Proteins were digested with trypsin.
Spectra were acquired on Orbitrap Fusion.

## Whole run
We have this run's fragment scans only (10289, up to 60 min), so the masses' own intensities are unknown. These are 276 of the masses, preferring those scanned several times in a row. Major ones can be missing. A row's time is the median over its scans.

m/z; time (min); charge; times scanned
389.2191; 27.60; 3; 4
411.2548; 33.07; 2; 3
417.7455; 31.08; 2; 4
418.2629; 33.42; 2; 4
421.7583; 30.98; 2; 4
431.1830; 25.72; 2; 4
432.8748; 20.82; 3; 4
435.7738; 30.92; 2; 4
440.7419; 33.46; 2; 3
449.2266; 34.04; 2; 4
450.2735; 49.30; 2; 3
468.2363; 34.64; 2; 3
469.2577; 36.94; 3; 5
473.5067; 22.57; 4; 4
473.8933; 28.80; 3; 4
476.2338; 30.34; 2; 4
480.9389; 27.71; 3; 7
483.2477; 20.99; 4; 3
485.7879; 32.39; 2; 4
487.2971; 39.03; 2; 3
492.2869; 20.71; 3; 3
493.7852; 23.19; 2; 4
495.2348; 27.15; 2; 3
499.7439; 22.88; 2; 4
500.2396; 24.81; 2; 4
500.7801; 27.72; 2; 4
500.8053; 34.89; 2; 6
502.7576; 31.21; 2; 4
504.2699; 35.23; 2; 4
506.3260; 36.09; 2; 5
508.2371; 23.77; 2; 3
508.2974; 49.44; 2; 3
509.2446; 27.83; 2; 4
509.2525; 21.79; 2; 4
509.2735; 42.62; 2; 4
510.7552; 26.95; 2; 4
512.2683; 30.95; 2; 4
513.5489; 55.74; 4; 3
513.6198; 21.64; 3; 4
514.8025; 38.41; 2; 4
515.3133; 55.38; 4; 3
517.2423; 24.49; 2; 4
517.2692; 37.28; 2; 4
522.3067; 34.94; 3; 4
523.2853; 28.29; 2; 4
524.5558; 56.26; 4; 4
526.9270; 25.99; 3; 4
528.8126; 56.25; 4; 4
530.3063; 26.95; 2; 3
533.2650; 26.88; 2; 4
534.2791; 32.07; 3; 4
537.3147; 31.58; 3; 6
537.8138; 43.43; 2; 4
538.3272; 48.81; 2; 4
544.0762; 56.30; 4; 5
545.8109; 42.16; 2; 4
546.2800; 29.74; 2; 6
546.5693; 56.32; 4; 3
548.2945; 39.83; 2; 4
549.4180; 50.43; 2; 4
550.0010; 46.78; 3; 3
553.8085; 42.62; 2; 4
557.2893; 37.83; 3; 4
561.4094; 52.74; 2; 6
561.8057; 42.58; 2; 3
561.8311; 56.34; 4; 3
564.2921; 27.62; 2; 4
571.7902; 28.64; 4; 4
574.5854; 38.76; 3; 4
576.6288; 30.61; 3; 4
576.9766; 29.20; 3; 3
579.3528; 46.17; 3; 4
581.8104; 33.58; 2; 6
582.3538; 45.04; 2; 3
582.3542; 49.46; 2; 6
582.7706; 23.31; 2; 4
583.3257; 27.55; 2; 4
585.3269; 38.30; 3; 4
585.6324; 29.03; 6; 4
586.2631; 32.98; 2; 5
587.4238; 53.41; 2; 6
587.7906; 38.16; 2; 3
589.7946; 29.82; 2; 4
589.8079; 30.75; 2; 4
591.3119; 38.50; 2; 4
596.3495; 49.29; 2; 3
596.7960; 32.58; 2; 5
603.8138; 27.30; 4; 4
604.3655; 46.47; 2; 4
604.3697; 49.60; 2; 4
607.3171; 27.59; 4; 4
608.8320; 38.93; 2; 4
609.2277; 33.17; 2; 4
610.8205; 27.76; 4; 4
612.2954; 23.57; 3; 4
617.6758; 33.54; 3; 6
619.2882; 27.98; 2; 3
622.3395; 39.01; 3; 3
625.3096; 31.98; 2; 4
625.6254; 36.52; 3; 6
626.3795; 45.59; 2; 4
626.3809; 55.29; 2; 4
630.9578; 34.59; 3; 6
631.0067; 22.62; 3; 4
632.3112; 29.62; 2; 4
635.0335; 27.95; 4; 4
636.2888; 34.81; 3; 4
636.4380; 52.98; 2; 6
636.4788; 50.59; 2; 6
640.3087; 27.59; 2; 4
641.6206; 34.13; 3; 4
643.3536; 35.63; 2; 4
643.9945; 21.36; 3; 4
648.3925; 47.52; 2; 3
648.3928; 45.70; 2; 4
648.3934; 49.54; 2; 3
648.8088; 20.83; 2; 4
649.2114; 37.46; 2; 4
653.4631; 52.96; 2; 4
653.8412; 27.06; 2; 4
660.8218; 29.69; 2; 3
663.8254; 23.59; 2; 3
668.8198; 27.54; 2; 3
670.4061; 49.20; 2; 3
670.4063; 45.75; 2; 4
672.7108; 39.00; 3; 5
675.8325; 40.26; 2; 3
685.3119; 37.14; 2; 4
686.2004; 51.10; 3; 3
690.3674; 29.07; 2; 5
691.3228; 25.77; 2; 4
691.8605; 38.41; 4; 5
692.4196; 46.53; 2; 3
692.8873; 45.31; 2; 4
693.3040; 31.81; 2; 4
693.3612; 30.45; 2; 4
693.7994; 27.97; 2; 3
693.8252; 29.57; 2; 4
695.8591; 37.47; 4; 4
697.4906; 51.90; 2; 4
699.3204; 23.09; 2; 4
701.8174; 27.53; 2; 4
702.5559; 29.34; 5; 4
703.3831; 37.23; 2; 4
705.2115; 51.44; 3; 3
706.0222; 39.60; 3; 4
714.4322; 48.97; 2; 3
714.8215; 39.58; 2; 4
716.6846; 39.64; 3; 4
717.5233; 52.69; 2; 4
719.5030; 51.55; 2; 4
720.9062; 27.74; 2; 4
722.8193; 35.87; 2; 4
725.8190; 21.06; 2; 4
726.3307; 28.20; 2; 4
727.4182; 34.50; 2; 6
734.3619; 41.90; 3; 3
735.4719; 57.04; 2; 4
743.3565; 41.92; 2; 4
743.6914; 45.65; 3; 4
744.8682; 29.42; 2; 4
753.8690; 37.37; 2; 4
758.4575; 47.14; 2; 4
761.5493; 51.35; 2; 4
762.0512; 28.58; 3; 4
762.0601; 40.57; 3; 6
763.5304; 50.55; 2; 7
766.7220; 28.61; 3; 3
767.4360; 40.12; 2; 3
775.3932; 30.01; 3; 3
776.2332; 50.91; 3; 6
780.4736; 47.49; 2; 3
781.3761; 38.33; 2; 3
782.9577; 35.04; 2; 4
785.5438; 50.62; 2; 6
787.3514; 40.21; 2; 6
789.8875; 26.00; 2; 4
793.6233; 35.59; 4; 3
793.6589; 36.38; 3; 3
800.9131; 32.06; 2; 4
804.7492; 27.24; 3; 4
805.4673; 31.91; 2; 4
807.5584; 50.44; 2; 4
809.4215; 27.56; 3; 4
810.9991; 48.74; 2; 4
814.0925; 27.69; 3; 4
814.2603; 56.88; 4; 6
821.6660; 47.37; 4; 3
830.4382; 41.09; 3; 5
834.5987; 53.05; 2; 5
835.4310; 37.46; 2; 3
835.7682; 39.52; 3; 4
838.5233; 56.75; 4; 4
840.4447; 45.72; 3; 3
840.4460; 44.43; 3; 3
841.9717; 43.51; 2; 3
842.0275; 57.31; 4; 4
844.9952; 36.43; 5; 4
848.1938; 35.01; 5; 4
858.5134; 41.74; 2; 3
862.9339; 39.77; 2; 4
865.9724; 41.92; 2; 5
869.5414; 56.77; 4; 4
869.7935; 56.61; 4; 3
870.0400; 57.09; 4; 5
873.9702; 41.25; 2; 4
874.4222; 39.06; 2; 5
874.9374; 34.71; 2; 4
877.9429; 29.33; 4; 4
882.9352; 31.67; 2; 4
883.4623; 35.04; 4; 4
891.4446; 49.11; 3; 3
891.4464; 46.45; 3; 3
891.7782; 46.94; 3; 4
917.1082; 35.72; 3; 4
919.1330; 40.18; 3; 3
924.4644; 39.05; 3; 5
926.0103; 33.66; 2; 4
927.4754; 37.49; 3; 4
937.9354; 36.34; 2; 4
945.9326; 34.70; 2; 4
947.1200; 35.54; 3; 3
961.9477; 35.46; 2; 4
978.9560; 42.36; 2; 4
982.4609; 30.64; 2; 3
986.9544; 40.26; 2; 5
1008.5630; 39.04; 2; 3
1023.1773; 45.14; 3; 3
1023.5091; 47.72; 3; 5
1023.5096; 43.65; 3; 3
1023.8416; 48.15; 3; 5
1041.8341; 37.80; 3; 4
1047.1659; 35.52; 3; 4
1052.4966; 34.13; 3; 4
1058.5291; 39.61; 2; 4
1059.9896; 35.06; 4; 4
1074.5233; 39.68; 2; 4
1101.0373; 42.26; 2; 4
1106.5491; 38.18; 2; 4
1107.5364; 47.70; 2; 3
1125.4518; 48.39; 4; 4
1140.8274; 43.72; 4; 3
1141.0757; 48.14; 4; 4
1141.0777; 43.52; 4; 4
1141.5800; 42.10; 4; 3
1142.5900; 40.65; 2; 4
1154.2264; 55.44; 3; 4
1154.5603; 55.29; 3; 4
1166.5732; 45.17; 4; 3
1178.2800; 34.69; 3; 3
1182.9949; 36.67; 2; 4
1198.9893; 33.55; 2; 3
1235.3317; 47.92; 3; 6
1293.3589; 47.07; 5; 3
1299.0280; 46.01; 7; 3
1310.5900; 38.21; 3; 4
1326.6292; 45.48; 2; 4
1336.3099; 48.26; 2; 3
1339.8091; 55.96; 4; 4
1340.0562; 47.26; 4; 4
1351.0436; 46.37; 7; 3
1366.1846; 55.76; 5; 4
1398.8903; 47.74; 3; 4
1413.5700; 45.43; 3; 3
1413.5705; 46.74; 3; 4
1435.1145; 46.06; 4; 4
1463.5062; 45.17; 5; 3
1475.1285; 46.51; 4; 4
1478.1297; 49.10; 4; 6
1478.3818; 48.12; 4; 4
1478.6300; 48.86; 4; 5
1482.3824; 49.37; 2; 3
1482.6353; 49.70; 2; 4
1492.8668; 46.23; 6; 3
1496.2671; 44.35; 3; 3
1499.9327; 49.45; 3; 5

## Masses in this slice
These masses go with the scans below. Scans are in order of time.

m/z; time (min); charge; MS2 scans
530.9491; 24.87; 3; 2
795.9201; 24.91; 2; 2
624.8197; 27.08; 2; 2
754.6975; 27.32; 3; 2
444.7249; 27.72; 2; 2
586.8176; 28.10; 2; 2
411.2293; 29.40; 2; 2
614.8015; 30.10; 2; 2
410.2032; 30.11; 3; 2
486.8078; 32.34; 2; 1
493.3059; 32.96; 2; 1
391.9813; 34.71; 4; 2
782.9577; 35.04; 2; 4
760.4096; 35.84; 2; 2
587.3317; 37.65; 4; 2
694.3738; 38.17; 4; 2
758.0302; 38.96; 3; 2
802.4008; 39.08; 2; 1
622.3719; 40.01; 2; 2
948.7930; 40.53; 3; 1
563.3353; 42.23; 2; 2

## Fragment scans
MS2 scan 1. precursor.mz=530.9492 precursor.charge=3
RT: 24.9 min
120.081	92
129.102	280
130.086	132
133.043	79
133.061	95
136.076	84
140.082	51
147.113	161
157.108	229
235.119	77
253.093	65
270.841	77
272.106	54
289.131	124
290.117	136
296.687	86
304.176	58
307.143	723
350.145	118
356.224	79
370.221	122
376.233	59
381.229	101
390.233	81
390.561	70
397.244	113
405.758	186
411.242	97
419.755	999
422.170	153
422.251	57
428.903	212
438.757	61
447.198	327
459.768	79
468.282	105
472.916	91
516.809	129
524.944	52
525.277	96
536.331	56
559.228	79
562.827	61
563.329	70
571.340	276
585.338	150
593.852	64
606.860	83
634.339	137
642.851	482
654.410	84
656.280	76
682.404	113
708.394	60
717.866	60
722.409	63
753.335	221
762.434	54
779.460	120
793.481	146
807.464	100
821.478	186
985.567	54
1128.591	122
Ions assigned:
m/z 147.113: y1
m/z 307.143: y2
m/z 422.170: y3
m/z 559.228: y4
m/z 656.280: y5
m/z 753.335: y6
m/z 717.866: y12^2+
m/z 422.251: b4
m/z 296.687: b5^2+
m/z 370.221: b6^2+
m/z 419.755: b7^2+
m/z 468.282: b8^2+
m/z 516.809: b9^2+
m/z 585.338: b10^2+
m/z 642.851: b11^2+
m/z 129.102: y1-H2O
m/z 130.086: y1-NH3
m/z 289.131: y2-H2O
m/z 290.117: y2-NH3
m/z 722.409: b6-NH3
m/z 821.478: b7-NH3
m/z 411.242: b7-NH3^2+
m/z 459.768: b8-NH3^2+
m/z 634.339: b11-NH3^2+
m/z 524.944: precursor-H2O^3+
m/z 525.277: precursor-NH3^3+
m/z 235.119: int. PH
m/z 253.093: int. HD
m/z 350.145: int. PHD
m/z 447.198: int. PPHD
m/z 682.404: int. PPAR(me)FV
m/z 120.081: immonium F
m/z 133.043: immonium C(cam)
Match: RPPAR(me)FVPPHDC(cam)K - 90%

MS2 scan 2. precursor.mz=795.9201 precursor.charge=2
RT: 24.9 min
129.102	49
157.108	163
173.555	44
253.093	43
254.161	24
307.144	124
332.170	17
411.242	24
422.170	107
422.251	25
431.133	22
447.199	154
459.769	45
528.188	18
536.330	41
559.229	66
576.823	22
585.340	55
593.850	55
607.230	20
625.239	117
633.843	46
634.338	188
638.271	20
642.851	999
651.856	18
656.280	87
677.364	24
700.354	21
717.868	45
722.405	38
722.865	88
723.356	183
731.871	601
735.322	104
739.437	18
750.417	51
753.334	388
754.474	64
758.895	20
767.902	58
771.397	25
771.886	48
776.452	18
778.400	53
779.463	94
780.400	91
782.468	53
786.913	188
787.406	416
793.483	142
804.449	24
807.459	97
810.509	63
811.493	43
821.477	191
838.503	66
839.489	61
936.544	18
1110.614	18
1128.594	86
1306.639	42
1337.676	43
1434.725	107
Same neutral mass as scan 1, at another charge and at about the same time. Recurring here: that scan's b10^2+, b11^2+, y2, y3, y4, y5, y6 and y12^2+.
Ions assigned:
m/z 307.144: y2
m/z 422.170: y3
m/z 559.229: y4
m/z 656.280: y5
m/z 753.334: y6
m/z 1337.676: y11
m/z 1434.725: y12
m/z 717.868: y12^2+
m/z 254.161: b2
m/z 422.251: b4
m/z 739.437: b6
m/z 838.503: b7
m/z 585.340: b10^2+
m/z 642.851: b11^2+
m/z 722.865: b12^2+
m/z 129.102: y1-H2O
m/z 638.271: y5-H2O
m/z 735.322: y6-H2O
m/z 722.405: b6-NH3
m/z 821.477: b7-NH3
m/z 411.242: b7-NH3^2+
m/z 459.769: b8-NH3^2+
m/z 576.823: b10-NH3^2+
m/z 633.843: b11-H2O^2+
m/z 634.338: b11-NH3^2+
m/z 810.509: a7
m/z 786.913: precursor-H2O^2+
m/z 787.406: precursor-NH3^2+
m/z 253.093: int. HD
m/z 332.170: int. PPH
m/z 447.199: int. PPHD
m/z 607.230: int. PPHDC(cam)
Match: RPPAR(me)FVPPHDC(cam)K - 85%

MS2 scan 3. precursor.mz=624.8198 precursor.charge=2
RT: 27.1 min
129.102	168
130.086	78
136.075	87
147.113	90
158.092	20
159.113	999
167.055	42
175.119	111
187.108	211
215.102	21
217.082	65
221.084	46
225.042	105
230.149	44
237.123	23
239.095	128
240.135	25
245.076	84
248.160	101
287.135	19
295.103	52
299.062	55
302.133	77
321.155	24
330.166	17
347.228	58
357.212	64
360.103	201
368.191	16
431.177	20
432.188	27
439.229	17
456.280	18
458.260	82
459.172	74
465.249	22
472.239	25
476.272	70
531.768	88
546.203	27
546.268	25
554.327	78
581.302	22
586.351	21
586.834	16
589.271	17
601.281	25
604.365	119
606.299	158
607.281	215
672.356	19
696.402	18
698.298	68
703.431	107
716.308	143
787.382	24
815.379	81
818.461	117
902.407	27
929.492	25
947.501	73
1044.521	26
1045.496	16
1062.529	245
Ions assigned:
m/z 147.113: y1
m/z 248.160: y2
m/z 347.228: y3
m/z 476.272: y4
m/z 604.365: y5
m/z 703.431: y6
m/z 818.461: y7
m/z 947.501: y8
m/z 1062.529: y9
m/z 531.768: y9^2+
m/z 581.302: y10^2+
m/z 187.108: b2
m/z 302.133: b3
m/z 431.177: b4
m/z 546.203: b5
m/z 902.407: b8
m/z 129.102: y1-H2O
m/z 130.086: y1-NH3
m/z 230.149: y2-H2O
m/z 458.260: y4-H2O
m/z 586.351: y5-H2O
m/z 929.492: y8-H2O
m/z 465.249: y8-H2O^2+
m/z 1044.521: y9-H2O
m/z 1045.496: y9-NH3
m/z 159.113: a2
m/z 215.102: int. VD
m/z 217.082: int. DE-CO
m/z 245.076: int. DE
m/z 330.166: int. EVT
m/z 357.212: int. VKE
m/z 360.103: int. DED
m/z 456.280: int. VKEV
m/z 459.172: int. VDED
m/z 472.239: int. EDVK
Match: SVDEDVKEVTK - 99%

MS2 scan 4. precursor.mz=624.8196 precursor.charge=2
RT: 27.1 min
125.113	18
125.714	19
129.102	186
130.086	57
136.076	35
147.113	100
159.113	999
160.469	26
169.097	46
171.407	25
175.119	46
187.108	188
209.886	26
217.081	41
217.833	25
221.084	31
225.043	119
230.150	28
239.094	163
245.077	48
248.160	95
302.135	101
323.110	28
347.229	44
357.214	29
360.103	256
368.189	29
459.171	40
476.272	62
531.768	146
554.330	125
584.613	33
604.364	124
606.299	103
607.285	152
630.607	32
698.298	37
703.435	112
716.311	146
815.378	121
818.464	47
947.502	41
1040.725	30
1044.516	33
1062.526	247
Same precursor as scan 3 and at about the same time. The peaks in common include scan 3's y3, y4, y5, y6, y7, y8, y9 and y9^2+.
Ions assigned:
m/z 147.113: y1
m/z 248.160: y2
m/z 347.229: y3
m/z 476.272: y4
m/z 604.364: y5
m/z 703.435: y6
m/z 818.464: y7
m/z 947.502: y8
m/z 1062.526: y9
m/z 531.768: y9^2+
m/z 187.108: b2
m/z 302.135: b3
m/z 129.102: y1-H2O
m/z 130.086: y1-NH3
m/z 230.150: y2-H2O
m/z 1044.516: y9-H2O
m/z 169.097: b2-H2O
m/z 159.113: a2
m/z 217.081: int. DE-CO
m/z 245.077: int. DE
m/z 357.214: int. VKE
m/z 360.103: int. DED
m/z 459.171: int. VDED
Match: SVDEDVKEVTK - 99%

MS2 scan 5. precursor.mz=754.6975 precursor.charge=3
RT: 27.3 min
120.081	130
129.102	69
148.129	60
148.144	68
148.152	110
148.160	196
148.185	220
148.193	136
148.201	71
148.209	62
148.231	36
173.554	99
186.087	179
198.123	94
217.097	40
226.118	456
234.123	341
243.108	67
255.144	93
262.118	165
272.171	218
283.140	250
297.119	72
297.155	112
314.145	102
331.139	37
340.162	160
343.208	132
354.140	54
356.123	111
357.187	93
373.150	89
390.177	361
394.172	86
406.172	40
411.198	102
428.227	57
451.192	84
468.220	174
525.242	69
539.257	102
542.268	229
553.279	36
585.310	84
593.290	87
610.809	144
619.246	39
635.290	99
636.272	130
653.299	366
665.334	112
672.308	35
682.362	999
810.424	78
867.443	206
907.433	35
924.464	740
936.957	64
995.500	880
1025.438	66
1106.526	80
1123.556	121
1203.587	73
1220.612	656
Ions assigned:
m/z 272.171: y2
m/z 343.208: y3
m/z 585.310: y5
m/z 682.362: y6
m/z 810.424: y7
m/z 867.443: y8
m/z 924.464: y9
m/z 995.500: y10
m/z 1123.556: y11
m/z 1220.612: y12
m/z 610.809: y12^2+
m/z 936.957: y19^2+
m/z 262.118: b2
m/z 390.177: b3
m/z 672.308: b6
m/z 255.144: y2-NH3
m/z 665.334: y6-NH3
m/z 907.433: y9-NH3
m/z 1106.526: y11-NH3
m/z 1203.587: y12-NH3
m/z 373.150: b3-NH3
m/z 1025.438: b10-NH3
m/z 234.123: a2
m/z 186.087: int. GQ
m/z 198.123: int. QP-CO
m/z 226.118: int. QP
m/z 243.108: int. NQ
m/z 283.140: int. QPG
m/z 297.155: int. PQA
m/z 314.145: int. QGQ
m/z 340.162: int. QPN
m/z 411.198: int. QPGQ
m/z 468.220: int. QPNQ
m/z 525.242: int. PGQGQG
m/z 539.257: int. PQAGGQ
m/z 120.081: immonium F
Match: NFQPGQGQGQPQAGGQPNQAPR - 99%

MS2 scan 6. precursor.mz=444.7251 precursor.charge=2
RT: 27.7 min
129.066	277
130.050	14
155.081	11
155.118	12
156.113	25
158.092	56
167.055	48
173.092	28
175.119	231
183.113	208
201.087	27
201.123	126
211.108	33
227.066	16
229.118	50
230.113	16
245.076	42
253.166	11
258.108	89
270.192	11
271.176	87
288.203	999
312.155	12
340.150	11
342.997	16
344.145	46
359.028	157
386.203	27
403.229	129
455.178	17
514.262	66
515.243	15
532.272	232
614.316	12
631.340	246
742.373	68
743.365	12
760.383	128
Ions assigned:
m/z 175.119: y1
m/z 288.203: y2
m/z 403.229: y3
m/z 532.272: y4
m/z 631.340: y5
m/z 760.383: y6
m/z 129.066: b2
m/z 258.108: b3
m/z 158.092: y1-NH3
m/z 270.192: y2-H2O
m/z 271.176: y2-NH3
m/z 386.203: y3-NH3
m/z 514.262: y4-H2O
m/z 515.243: y4-NH3
m/z 614.316: y5-NH3
m/z 742.373: y6-H2O
m/z 230.113: a3
m/z 173.092: int. AE-CO
m/z 201.087: int. AE
m/z 201.123: int. EV-CO
m/z 211.108: int. EV-H2O
m/z 227.066: int. ED-H2O
m/z 229.118: int. EV
m/z 245.076: int. ED
m/z 344.145: int. VED
Match: GAEVEDLR - 99%

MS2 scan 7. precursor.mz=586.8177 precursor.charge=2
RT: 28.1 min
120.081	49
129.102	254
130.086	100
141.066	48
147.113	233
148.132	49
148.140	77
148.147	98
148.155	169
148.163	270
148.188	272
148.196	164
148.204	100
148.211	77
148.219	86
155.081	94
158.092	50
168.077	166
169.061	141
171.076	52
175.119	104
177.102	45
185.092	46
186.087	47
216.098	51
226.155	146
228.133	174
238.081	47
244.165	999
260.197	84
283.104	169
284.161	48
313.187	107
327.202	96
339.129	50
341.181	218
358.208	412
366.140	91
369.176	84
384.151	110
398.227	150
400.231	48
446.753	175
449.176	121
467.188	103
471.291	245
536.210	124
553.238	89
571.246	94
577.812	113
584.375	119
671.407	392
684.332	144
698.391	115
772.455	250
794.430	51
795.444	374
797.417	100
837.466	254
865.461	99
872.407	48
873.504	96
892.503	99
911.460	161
Ions assigned:
m/z 147.113: y1
m/z 244.165: y2
m/z 358.208: y3
m/z 471.291: y4
m/z 584.375: y5
m/z 671.407: y6
m/z 772.455: y7
m/z 873.504: y8
m/z 186.087: b2
m/z 129.102: y1-H2O
m/z 130.086: y1-NH3
m/z 226.155: y2-H2O
m/z 341.181: y3-NH3
m/z 327.202: y6-H2O^2+
m/z 168.077: b2-H2O
m/z 169.061: b2-NH3
m/z 283.104: b3-NH3
m/z 384.151: b4-NH3
m/z 571.246: b6-H2O
m/z 684.332: b7-H2O
m/z 797.417: b8-H2O
m/z 911.460: b9-H2O
m/z 158.092: a2
m/z 577.812: precursor-H2O^2+
m/z 216.098: int. NT
m/z 228.133: int. IN
Match: QGNTTSIINPK - 99%

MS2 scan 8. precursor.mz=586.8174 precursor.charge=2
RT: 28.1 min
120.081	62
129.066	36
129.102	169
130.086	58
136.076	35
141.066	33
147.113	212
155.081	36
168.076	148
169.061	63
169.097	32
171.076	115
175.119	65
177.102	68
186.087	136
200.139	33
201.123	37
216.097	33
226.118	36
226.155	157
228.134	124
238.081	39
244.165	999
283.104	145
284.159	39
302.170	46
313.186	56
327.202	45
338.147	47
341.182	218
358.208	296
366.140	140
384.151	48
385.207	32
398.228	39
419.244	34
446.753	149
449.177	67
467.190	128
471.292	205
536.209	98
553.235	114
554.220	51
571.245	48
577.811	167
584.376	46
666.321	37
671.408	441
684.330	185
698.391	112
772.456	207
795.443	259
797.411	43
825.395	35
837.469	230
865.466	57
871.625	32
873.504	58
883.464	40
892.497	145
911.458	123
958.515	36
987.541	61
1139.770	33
Same precursor as scan 7 and at about the same time. The peaks in common include scan 7's y1, y2, y3, y4, y5, y6, y7 and y8.
Ions assigned:
m/z 147.113: y1
m/z 244.165: y2
m/z 358.208: y3
m/z 471.292: y4
m/z 584.376: y5
m/z 671.408: y6
m/z 772.456: y7
m/z 873.504: y8
m/z 987.541: y9
m/z 186.087: b2
m/z 129.102: y1-H2O
m/z 130.086: y1-NH3
m/z 226.155: y2-H2O
m/z 341.182: y3-NH3
m/z 327.202: y6-H2O^2+
m/z 168.076: b2-H2O
m/z 169.061: b2-NH3
m/z 283.104: b3-NH3
m/z 384.151: b4-NH3
m/z 571.245: b6-H2O
m/z 684.330: b7-H2O
m/z 797.411: b8-H2O
m/z 911.458: b9-H2O
m/z 577.811: precursor-H2O^2+
m/z 200.139: int. IN-CO
m/z 201.123: int. SI
m/z 216.097: int. NT
m/z 228.134: int. IN
m/z 284.159: int. TSI-H2O
m/z 302.170: int. TSI
Match: QGNTTSIINPK - 99%

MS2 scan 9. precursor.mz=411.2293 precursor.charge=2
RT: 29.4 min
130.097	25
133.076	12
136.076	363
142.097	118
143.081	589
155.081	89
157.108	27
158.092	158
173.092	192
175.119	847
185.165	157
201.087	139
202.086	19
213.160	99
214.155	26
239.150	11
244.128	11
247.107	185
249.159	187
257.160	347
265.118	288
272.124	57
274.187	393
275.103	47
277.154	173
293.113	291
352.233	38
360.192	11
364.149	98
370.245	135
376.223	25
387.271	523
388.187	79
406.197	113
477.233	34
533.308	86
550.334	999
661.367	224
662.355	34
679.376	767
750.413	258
Ions assigned:
m/z 175.119: y1
m/z 274.187: y2
m/z 387.271: y3
m/z 550.334: y4
m/z 679.376: y5
m/z 750.413: y6
m/z 143.081: b2
m/z 272.124: b3
m/z 157.108: y1-H2O
m/z 158.092: y1-NH3
m/z 257.160: y2-NH3
m/z 370.245: y3-NH3
m/z 533.308: y4-NH3
m/z 661.367: y5-H2O
m/z 662.355: y5-NH3
m/z 244.128: a3
m/z 173.092: int. AE-CO
m/z 185.165: int. LV-CO
m/z 201.087: int. AE
m/z 213.160: int. LV
m/z 249.159: int. YL-CO
m/z 265.118: int. EY-CO
m/z 275.103: int. EY-H2O
m/z 277.154: int. YL
m/z 293.113: int. EY
m/z 364.149: int. AEY
m/z 376.223: int. YLV
m/z 388.187: int. EYL-H2O
m/z 406.197: int. EYL
m/z 477.233: int. AEYL
m/z 136.076: immonium Y
Match: AAEYLVR - 99%

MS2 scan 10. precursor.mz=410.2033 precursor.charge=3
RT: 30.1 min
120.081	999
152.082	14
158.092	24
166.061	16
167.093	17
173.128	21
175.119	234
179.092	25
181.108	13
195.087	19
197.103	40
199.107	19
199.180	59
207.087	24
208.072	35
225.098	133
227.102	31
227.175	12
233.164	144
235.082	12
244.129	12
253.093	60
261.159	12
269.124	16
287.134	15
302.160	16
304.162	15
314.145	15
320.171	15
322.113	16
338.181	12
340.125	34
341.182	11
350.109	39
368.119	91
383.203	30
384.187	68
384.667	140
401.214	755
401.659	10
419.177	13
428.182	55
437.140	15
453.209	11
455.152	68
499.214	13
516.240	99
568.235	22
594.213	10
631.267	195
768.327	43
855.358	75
Ions assigned:
m/z 175.119: y1
m/z 304.162: y2
m/z 401.214: y3
m/z 516.240: y4
m/z 631.267: y5
m/z 768.327: y6
m/z 384.667: y6^2+
m/z 855.358: y7
m/z 428.182: y7^2+
m/z 261.159: b2
m/z 158.092: y1-NH3
m/z 287.134: y2-NH3
m/z 383.203: y3-H2O
m/z 384.187: y3-NH3
m/z 499.214: y4-NH3
m/z 419.177: y7-H2O^2+
m/z 233.164: a2
m/z 197.103: int. SH-CO
m/z 199.107: int. PE-CO
m/z 199.180: int. LL-CO
m/z 207.087: int. SH-H2O
m/z 225.098: int. SH
m/z 227.102: int. PE
m/z 227.175: int. LL
m/z 253.093: int. HD
m/z 320.171: int. LSH-H2O
m/z 322.113: int. SHD-H2O
m/z 338.181: int. LSH
m/z 340.125: int. SHD
m/z 368.119: int. HDD
m/z 453.209: int. LSHD
m/z 455.152: int. SHDD
m/z 120.081: immonium F
Match: FLLSHDDPER - 99%

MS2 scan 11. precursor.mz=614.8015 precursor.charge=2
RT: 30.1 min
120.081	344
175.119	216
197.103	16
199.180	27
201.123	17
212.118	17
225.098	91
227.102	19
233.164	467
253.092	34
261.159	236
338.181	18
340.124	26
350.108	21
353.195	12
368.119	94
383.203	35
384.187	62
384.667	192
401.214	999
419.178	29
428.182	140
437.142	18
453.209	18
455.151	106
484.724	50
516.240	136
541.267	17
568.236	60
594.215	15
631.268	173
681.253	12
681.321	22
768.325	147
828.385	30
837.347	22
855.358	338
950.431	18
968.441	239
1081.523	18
The same neutral mass as scan 10, at another charge and at about the same time. Shared peaks include scan 10's y1, y3, y4, y5, y6, y6^2+, y7 and y7^2+.
Ions assigned:
m/z 175.119: y1
m/z 401.214: y3
m/z 516.240: y4
m/z 631.268: y5
m/z 768.325: y6
m/z 384.667: y6^2+
m/z 855.358: y7
m/z 428.182: y7^2+
m/z 968.441: y8
m/z 484.724: y8^2+
m/z 1081.523: y9
m/z 541.267: y9^2+
m/z 261.159: b2
m/z 828.385: b7
m/z 383.203: y3-H2O
m/z 384.187: y3-NH3
m/z 837.347: y7-H2O
m/z 419.178: y7-H2O^2+
m/z 950.431: y8-H2O
m/z 233.164: a2
m/z 197.103: int. SH-CO
m/z 201.123: int. LS
m/z 225.098: int. SH
m/z 227.102: int. PE
m/z 253.092: int. HD
m/z 338.181: int. LSH
m/z 340.124: int. SHD
m/z 368.119: int. HDD
m/z 453.209: int. LSHD
m/z 455.151: int. SHDD
m/z 120.081: immonium F
Match: FLLSHDDPER - 99%

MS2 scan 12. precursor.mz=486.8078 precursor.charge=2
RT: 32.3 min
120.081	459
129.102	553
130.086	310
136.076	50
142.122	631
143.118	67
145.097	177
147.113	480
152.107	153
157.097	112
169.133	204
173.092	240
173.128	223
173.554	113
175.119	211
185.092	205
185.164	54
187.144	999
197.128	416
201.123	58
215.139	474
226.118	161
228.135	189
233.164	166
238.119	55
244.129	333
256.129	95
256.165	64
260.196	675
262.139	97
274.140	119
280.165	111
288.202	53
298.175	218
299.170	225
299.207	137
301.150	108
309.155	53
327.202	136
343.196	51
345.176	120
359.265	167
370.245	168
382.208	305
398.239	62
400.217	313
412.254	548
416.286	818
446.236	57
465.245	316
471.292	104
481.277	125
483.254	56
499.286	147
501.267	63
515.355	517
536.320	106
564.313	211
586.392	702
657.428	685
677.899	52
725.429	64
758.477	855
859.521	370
Ions assigned:
m/z 147.113: y1
m/z 260.196: y2
m/z 359.265: y3
m/z 416.286: y4
m/z 515.355: y5
m/z 586.392: y6
m/z 657.428: y7
m/z 758.477: y8
m/z 859.521: y9
m/z 215.139: b2
m/z 129.102: y1-H2O
m/z 130.086: y1-NH3
m/z 197.128: b2-H2O
m/z 298.175: b3-H2O
m/z 187.144: a2
m/z 145.097: int. TA-CO
m/z 157.097: int. VG
m/z 173.092: int. TA
m/z 226.118: int. TAA-H2O
m/z 228.135: int. AVG
m/z 244.129: int. TAA
m/z 256.129: int. TTA-H2O
m/z 256.165: int. VGV
m/z 274.140: int. TTA
m/z 299.170: int. AAVG
m/z 327.202: int. AVGV
m/z 343.196: int. TAAV
m/z 345.176: int. TTAA
Match: ITTAAVGVLK - 99%

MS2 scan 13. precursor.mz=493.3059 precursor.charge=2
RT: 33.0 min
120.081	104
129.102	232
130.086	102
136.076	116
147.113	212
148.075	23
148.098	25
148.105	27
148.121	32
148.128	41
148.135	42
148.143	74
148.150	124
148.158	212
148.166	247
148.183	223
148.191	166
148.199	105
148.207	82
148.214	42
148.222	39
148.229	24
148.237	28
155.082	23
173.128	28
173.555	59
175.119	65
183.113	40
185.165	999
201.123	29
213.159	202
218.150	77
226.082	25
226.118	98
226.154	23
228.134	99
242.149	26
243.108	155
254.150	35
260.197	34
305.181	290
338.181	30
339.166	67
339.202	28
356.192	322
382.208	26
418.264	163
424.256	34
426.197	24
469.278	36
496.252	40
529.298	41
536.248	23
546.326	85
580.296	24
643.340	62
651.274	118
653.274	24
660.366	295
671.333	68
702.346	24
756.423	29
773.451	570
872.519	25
Ions assigned:
m/z 147.113: y1
m/z 218.150: y2
m/z 305.181: y3
m/z 418.264: y4
m/z 546.326: y5
m/z 660.366: y6
m/z 773.451: y7
m/z 872.519: y8
m/z 213.159: b2
m/z 129.102: y1-H2O
m/z 130.086: y1-NH3
m/z 201.123: y2-NH3
m/z 529.298: y5-NH3
m/z 643.340: y6-NH3
m/z 756.423: y7-NH3
m/z 185.165: a2
m/z 228.134: int. LN
m/z 242.149: int. QL
m/z 243.108: int. NQ
m/z 356.192: int. LNQ
m/z 469.278: int. LNQL
Match: LVLNQLSAK - 99%

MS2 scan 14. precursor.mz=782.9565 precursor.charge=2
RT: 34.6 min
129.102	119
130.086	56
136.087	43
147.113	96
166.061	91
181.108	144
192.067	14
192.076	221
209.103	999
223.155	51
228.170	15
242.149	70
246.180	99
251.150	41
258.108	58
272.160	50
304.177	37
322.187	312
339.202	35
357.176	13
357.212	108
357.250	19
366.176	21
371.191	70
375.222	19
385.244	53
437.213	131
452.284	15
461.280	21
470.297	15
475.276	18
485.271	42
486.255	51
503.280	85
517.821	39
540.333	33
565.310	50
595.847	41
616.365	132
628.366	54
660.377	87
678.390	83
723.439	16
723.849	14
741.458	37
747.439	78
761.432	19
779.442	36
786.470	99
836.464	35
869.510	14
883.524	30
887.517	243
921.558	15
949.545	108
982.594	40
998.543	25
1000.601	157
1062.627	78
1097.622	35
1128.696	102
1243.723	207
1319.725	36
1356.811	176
Ions assigned:
m/z 147.113: y1
m/z 246.180: y2
m/z 375.222: y3
m/z 503.280: y4
m/z 616.365: y5
m/z 786.470: y7
m/z 887.517: y8
m/z 1000.601: y9
m/z 1128.696: y10
m/z 1243.723: y11
m/z 1356.811: y12
m/z 747.439: y13^2+
m/z 209.103: b2
m/z 322.187: b3
m/z 437.213: b4
m/z 565.310: b5
m/z 678.390: b6
m/z 779.442: b7
m/z 836.464: b8
m/z 949.545: b9
m/z 475.276: b9^2+
m/z 1062.627: b10
m/z 595.847: b11^2+
m/z 1319.725: b12
m/z 129.102: y1-H2O
m/z 130.086: y1-NH3
m/z 228.170: y2-H2O
m/z 357.212: y3-H2O
m/z 485.271: y4-H2O
m/z 486.255: y4-NH3
m/z 869.510: y8-H2O
m/z 982.594: y9-H2O
m/z 304.177: b3-H2O
m/z 761.432: b7-H2O
m/z 181.108: a2
m/z 223.155: int. HI-CO
m/z 242.149: int. LQ
m/z 251.150: int. HI
m/z 258.108: int. QE
m/z 272.160: int. LTG
m/z 357.176: int. QEV
m/z 366.176: int. HID
m/z 371.191: int. LQE
m/z 385.244: int. LTGI
m/z 470.297: int. IDKL
Match: AHIDKLTGILQEVK - 99%

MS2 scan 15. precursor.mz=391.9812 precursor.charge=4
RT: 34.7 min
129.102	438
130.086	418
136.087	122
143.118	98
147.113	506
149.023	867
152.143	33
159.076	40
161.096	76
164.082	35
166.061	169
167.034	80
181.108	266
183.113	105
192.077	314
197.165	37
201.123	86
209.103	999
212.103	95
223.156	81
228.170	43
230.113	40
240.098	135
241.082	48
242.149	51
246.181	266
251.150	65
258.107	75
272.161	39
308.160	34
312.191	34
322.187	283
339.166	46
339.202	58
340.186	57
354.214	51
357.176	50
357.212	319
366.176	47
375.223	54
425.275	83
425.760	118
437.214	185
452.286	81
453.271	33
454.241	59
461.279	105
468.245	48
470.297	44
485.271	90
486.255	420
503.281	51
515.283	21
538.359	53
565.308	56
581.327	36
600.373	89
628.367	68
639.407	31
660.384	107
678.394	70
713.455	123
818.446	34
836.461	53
The same neutral mass as scan 14, at another charge and at about the same time. Recurring here: that scan's b4, b5, b6, b8, y1, y2, y3 and y4.
Ions assigned:
m/z 147.113: y1
m/z 246.181: y2
m/z 375.223: y3
m/z 503.281: y4
m/z 209.103: b2
m/z 322.187: b3
m/z 437.214: b4
m/z 565.308: b5
m/z 678.394: b6
m/z 836.461: b8
m/z 129.102: y1-H2O
m/z 130.086: y1-NH3
m/z 228.170: y2-H2O
m/z 357.212: y3-H2O
m/z 485.271: y4-H2O
m/z 486.255: y4-NH3
m/z 660.384: b6-H2O
m/z 818.446: b8-H2O
m/z 181.108: a2
m/z 159.076: int. TG
m/z 223.156: int. HI-CO
m/z 230.113: int. QE-CO
m/z 240.098: int. QE-H2O
m/z 242.149: int. LQ
m/z 251.150: int. HI
m/z 258.107: int. QE
m/z 272.161: int. LTG
m/z 339.166: int. QEV-H2O
m/z 357.176: int. QEV
m/z 366.176: int. HID
m/z 470.297: int. IDKL
Match: AHIDKLTGILQEVK - 99%

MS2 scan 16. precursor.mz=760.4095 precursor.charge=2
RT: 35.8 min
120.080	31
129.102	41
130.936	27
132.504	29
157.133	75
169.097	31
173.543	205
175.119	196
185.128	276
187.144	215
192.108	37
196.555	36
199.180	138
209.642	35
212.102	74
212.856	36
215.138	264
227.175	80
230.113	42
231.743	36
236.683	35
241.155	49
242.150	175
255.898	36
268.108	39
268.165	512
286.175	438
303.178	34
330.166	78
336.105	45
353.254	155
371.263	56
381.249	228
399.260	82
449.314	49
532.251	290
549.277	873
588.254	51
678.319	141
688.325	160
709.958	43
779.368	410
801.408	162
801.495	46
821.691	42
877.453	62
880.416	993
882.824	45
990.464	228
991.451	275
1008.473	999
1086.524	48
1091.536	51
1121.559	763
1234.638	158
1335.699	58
Ions assigned:
m/z 175.119: y1
m/z 549.277: y4
m/z 678.319: y5
m/z 779.368: y6
m/z 880.416: y7
m/z 1008.473: y8
m/z 1121.559: y9
m/z 1234.638: y10
m/z 1335.699: y11
m/z 185.128: b2
m/z 286.175: b3
m/z 399.260: b4
m/z 532.251: y4-NH3
m/z 990.464: y8-H2O
m/z 991.451: y8-NH3
m/z 268.165: b3-H2O
m/z 381.249: b4-H2O
m/z 157.133: a2
m/z 371.263: a4
m/z 187.144: int. TL-CO
m/z 199.180: int. LL-CO
m/z 212.102: int. PN
m/z 215.138: int. TL
m/z 227.175: int. LL
m/z 230.113: int. QT
m/z 242.150: int. LQ
Match: LATLLQTTEPNYR - 99%

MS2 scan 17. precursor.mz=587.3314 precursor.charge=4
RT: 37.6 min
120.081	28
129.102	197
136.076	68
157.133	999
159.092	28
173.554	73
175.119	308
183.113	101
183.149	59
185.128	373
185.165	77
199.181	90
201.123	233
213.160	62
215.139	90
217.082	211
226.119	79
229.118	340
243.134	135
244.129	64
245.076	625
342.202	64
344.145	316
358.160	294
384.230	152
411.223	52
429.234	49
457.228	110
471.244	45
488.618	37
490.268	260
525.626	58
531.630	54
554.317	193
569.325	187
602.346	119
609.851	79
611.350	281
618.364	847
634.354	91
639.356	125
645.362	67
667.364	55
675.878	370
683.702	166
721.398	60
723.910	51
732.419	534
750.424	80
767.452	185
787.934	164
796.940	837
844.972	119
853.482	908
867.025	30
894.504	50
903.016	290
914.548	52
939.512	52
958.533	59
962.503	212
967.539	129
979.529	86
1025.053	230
Ions assigned:
m/z 175.119: y1
m/z 611.350: y5
m/z 767.452: y6
m/z 384.230: y6^2+
m/z 979.529: y8
m/z 490.268: y8^2+
m/z 554.317: y9^2+
m/z 618.364: y10^2+
m/z 675.878: y11^2+
m/z 732.419: y12^2+
m/z 488.618: y12^3+
m/z 796.940: y13^2+
m/z 531.630: y13^3+
m/z 853.482: y14^2+
m/z 569.325: y14^3+
m/z 903.016: y15^2+
m/z 602.346: y15^3+
m/z 967.539: y16^2+
m/z 645.362: y16^3+
m/z 1025.053: y17^2+
m/z 683.702: y17^3+
m/z 721.398: y18^3+
m/z 185.128: b2
m/z 750.424: y6-NH3
m/z 962.503: y8-NH3
m/z 609.851: y10-NH3^2+
m/z 667.364: y11-NH3^2+
m/z 787.934: y13-H2O^2+
m/z 844.972: y14-NH3^2+
m/z 894.504: y15-NH3^2+
m/z 958.533: y16-H2O^2+
m/z 723.910: b13-H2O^2+
m/z 157.133: a2
m/z 185.165: int. VL-CO
m/z 201.123: int. ID-CO
m/z 213.160: int. VL
m/z 215.139: int. LE-CO
m/z 217.082: int. DE-CO
m/z 229.118: int. ID
m/z 243.134: int. LE
m/z 244.129: int. DK
m/z 245.076: int. DE
m/z 342.202: int. LID
m/z 344.145: int. DEV
m/z 358.160: int. IDE
m/z 457.228: int. IDEV
m/z 471.244: int. LIDE
Match: ALIDEVLELDKKPDRPPIER - 99%

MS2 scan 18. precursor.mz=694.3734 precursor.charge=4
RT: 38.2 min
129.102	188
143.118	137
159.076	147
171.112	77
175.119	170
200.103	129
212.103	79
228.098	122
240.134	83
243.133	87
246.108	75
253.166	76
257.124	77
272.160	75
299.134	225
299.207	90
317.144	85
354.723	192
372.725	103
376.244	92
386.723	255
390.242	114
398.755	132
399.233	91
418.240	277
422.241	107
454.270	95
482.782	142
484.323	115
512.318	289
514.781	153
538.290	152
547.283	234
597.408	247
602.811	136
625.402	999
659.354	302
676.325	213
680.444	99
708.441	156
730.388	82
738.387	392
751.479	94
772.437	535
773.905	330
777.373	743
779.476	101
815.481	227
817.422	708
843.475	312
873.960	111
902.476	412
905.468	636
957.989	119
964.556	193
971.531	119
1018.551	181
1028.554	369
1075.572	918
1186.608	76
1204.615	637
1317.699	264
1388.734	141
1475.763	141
Ions assigned:
m/z 175.119: y1
m/z 418.240: y4
m/z 547.283: y5
m/z 676.325: y6
m/z 777.373: y7
m/z 905.468: y8
m/z 1018.551: y9
m/z 1075.572: y10
m/z 538.290: y10^2+
m/z 1204.615: y11
m/z 602.811: y11^2+
m/z 1317.699: y12
m/z 659.354: y12^2+
m/z 1388.734: y13
m/z 1475.763: y14
m/z 738.387: y14^2+
m/z 773.905: y15^2+
m/z 817.422: y16^2+
m/z 873.960: y17^2+
m/z 902.476: y18^2+
m/z 399.233: b3
m/z 512.318: b4
m/z 625.402: b5
m/z 772.437: b6
m/z 386.723: b6^2+
m/z 843.475: b7
m/z 422.241: b7^2+
m/z 971.531: b8
m/z 1028.554: b9
m/z 514.781: b9^2+
m/z 1186.608: y11-H2O
m/z 957.989: y19-NH3^2+
m/z 253.166: b2-NH3
m/z 708.441: b6-CH4SO
m/z 779.476: b7-CH4SO
m/z 964.556: b9-CH4SO
m/z 484.323: a4
m/z 597.408: a5
m/z 815.481: a7
m/z 143.118: int. GL-CO
m/z 159.076: int. SA
m/z 171.112: int. GL
m/z 200.103: int. AQ
m/z 228.098: int. SAS-H2O
m/z 243.133: int. EL
m/z 246.108: int. SAS
m/z 257.124: int. AQG
m/z 272.160: int. LSA
m/z 299.207: int. GLK
m/z 317.144: int. SASA
Match: LRELLM(ox)AQGLSASALEGLKTEEGSVR - 99%

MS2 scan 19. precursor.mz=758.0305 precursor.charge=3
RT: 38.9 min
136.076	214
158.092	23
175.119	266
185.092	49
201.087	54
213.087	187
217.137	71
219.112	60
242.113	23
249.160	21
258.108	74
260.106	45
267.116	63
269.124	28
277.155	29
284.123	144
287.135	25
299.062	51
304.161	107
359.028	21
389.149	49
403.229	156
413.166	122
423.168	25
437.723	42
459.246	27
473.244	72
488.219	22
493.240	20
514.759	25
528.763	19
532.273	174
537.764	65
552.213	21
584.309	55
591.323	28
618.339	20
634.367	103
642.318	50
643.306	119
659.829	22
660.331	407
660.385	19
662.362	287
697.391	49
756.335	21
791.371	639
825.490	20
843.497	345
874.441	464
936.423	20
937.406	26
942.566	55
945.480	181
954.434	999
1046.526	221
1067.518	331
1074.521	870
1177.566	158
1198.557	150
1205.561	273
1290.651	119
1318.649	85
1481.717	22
Ions assigned:
m/z 175.119: y1
m/z 304.161: y2
m/z 403.229: y3
m/z 532.273: y4
m/z 660.331: y5
m/z 791.371: y6
m/z 954.434: y7
m/z 1067.518: y8
m/z 1198.557: y9
m/z 591.323: b5
m/z 662.362: b6
m/z 874.441: b8
m/z 437.723: b8^2+
m/z 945.480: b9
m/z 473.244: b9^2+
m/z 1074.521: b10
m/z 537.764: b10^2+
m/z 1205.561: b11
m/z 1318.649: b12
m/z 659.829: b12^2+
m/z 1481.717: b13
m/z 158.092: y1-NH3
m/z 287.135: y2-NH3
m/z 642.318: y5-H2O
m/z 643.306: y5-NH3
m/z 936.423: y7-H2O
m/z 937.406: y7-NH3
m/z 528.763: b10-H2O^2+
m/z 634.367: a6
m/z 1046.526: a10
m/z 1177.566: a11
m/z 1290.651: a12
m/z 185.092: int. PD-CO
m/z 201.087: int. AE
m/z 213.087: int. PD
m/z 249.160: int. LY-CO
m/z 258.108: int. QE
m/z 260.106: int. MQ
m/z 277.155: int. LY
m/z 284.123: int. APD
m/z 389.149: int. MQE
m/z 413.166: int. PDAE
m/z 423.168: int. YMQ
m/z 488.219: int. MQEV
m/z 552.213: int. YMQE
m/z 136.076: immonium Y
Match: YRGLTAPDAEMLYMQEVER - 99%

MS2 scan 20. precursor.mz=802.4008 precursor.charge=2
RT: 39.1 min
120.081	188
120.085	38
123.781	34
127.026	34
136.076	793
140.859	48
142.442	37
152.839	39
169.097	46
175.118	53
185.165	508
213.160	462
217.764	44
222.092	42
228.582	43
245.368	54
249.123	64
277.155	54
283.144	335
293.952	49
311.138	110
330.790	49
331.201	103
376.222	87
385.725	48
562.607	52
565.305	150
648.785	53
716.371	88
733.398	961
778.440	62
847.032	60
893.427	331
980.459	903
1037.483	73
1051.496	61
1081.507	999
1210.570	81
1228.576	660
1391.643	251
Ions assigned:
m/z 175.118: y1
m/z 565.305: y4
m/z 733.398: y6
m/z 893.427: y7
m/z 980.459: y8
m/z 1081.507: y9
m/z 1228.576: y10
m/z 1391.643: y11
m/z 213.160: b2
m/z 376.222: b3
m/z 716.371: y6-NH3
m/z 1210.570: y10-H2O
m/z 185.165: a2
m/z 169.097: int. PA
m/z 249.123: int. FT
m/z 277.155: int. LY
m/z 283.144: int. YF-CO
m/z 311.138: int. YF
m/z 120.081: immonium F
m/z 136.076: immonium Y
Match: VLYFTSC(cam)PAYNLR - 99%

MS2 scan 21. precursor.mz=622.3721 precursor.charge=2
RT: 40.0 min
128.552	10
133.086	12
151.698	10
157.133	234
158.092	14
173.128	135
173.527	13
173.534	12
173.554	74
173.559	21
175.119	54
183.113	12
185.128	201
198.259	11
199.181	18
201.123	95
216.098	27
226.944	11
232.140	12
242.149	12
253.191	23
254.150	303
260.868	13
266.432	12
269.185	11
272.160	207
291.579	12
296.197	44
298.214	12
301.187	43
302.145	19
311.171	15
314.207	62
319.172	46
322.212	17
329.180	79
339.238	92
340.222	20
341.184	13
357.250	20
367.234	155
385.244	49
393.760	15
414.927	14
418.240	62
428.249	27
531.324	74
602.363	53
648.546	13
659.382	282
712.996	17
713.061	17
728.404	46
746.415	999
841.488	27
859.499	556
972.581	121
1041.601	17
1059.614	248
Ions assigned:
m/z 175.119: y1
m/z 232.140: y2
m/z 319.172: y3
m/z 418.240: y4
m/z 531.324: y5
m/z 602.363: y6
m/z 659.382: y7
m/z 746.415: y8
m/z 859.499: y9
m/z 972.581: y10
m/z 1059.614: y11
m/z 185.128: b2
m/z 272.160: b3
m/z 385.244: b4
m/z 158.092: y1-NH3
m/z 302.145: y3-NH3
m/z 728.404: y8-H2O
m/z 841.488: y9-H2O
m/z 1041.601: y11-H2O
m/z 254.150: b3-H2O
m/z 367.234: b4-H2O
m/z 157.133: a2
m/z 357.250: a4
m/z 173.128: int. LS-CO
m/z 183.113: int. LS-H2O
m/z 201.123: int. LS
m/z 216.098: int. SGA
m/z 242.149: int. GAL
m/z 296.197: int. LSL-H2O
m/z 314.207: int. LSL
m/z 329.180: int. ISGA
Match: ALSLISGALVSGR - 99%

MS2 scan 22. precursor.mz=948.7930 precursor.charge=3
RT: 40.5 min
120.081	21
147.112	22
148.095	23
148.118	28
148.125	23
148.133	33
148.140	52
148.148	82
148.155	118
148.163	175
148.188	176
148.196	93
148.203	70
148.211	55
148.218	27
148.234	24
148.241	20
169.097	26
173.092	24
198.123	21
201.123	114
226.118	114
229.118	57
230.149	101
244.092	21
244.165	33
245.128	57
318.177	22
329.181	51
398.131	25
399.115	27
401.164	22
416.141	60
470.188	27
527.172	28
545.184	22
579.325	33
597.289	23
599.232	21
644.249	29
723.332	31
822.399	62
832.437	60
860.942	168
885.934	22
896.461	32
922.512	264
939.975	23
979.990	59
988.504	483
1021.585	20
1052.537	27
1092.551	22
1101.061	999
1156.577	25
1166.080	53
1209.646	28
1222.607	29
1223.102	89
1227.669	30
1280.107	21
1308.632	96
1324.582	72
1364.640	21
Ions assigned:
m/z 579.325: y5
m/z 922.512: y8
m/z 1021.585: y9
m/z 1209.646: y11
m/z 860.942: y15^2+
m/z 896.461: y16^2+
m/z 939.975: y17^2+
m/z 988.504: y18^2+
m/z 1052.537: y19^2+
m/z 1101.061: y20^2+
m/z 1222.607: y22^2+
m/z 1280.107: y23^2+
m/z 1308.632: y24^2+
m/z 229.118: b2
m/z 401.164: b4
m/z 644.249: b6
m/z 979.990: y18-NH3^2+
m/z 1092.551: y20-NH3^2+
m/z 1156.577: y21-H2O^2+
m/z 1364.640: y25-NH3^2+
m/z 201.123: a2
m/z 169.097: int. AP
m/z 198.123: int. PQ-CO
m/z 226.118: int. PQ
m/z 244.092: int. NE
m/z 245.128: int. PF
m/z 416.141: int. EGDN
m/z 120.081: immonium F
Match: VEGDNEPQPSAPREEGMVPFVFVGTR - 99%

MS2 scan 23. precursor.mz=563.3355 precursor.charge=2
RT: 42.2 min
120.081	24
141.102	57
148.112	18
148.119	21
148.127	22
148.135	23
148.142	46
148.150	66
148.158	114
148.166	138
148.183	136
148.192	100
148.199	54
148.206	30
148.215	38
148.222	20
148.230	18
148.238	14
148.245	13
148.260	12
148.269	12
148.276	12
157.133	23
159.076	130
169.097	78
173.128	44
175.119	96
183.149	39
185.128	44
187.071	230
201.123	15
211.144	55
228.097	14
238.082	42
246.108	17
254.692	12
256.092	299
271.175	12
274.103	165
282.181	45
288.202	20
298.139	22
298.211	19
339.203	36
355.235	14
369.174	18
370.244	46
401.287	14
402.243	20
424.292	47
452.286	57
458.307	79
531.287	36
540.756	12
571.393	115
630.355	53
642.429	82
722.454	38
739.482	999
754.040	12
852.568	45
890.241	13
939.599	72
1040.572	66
Ions assigned:
m/z 175.119: y1
m/z 288.202: y2
m/z 401.287: y3
m/z 458.307: y4
m/z 571.393: y5
m/z 642.429: y6
m/z 739.482: y7
m/z 370.244: y7^2+
m/z 852.568: y8
m/z 939.599: y9
m/z 187.071: b2
m/z 274.103: b3
m/z 271.175: y2-NH3
m/z 722.454: y7-NH3
m/z 256.092: b3-H2O
m/z 369.174: b4-H2O
m/z 159.076: a2
m/z 246.108: a3
m/z 141.102: int. PA-CO
m/z 157.133: int. AL-CO
m/z 169.097: int. PA
m/z 173.128: int. SL-CO
m/z 183.149: int. LP-CO
m/z 185.128: int. AL
m/z 201.123: int. SL
m/z 211.144: int. LP
m/z 282.181: int. LPA
m/z 339.203: int. PALG
m/z 355.235: int. ALGL
m/z 452.286: int. PALGL
Match: DASLPALGLLR - 99%

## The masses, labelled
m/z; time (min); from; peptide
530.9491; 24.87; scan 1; RPPAR(me)FVPPHDC(cam)K
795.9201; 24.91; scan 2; RPPAR(me)FVPPHDC(cam)K
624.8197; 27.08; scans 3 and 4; SVDEDVKEVTK
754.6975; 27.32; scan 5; NFQPGQGQGQPQAGGQPNQAPR
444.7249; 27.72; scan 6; GAEVEDLR
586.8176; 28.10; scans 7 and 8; QGNTTSIINPK
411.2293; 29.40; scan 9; AAEYLVR
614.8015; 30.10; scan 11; FLLSHDDPER
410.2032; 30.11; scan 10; FLLSHDDPER
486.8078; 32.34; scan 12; ITTAAVGVLK
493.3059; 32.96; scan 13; LVLNQLSAK
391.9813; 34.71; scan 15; AHIDKLTGILQEVK
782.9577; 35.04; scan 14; AHIDKLTGILQEVK
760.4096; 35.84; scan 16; LATLLQTTEPNYR
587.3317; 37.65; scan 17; ALIDEVLELDKKPDRPPIER
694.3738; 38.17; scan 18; LRELLM(ox)AQGLSASALEGLKTEEGSVR
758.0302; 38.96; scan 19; YRGLTAPDAEMLYMQEVER
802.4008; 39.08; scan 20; VLYFTSC(cam)PAYNLR
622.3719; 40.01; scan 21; ALSLISGALVSGR
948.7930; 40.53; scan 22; VEGDNEPQPSAPREEGMVPFVFVGTR
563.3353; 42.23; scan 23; DASLPALGLLR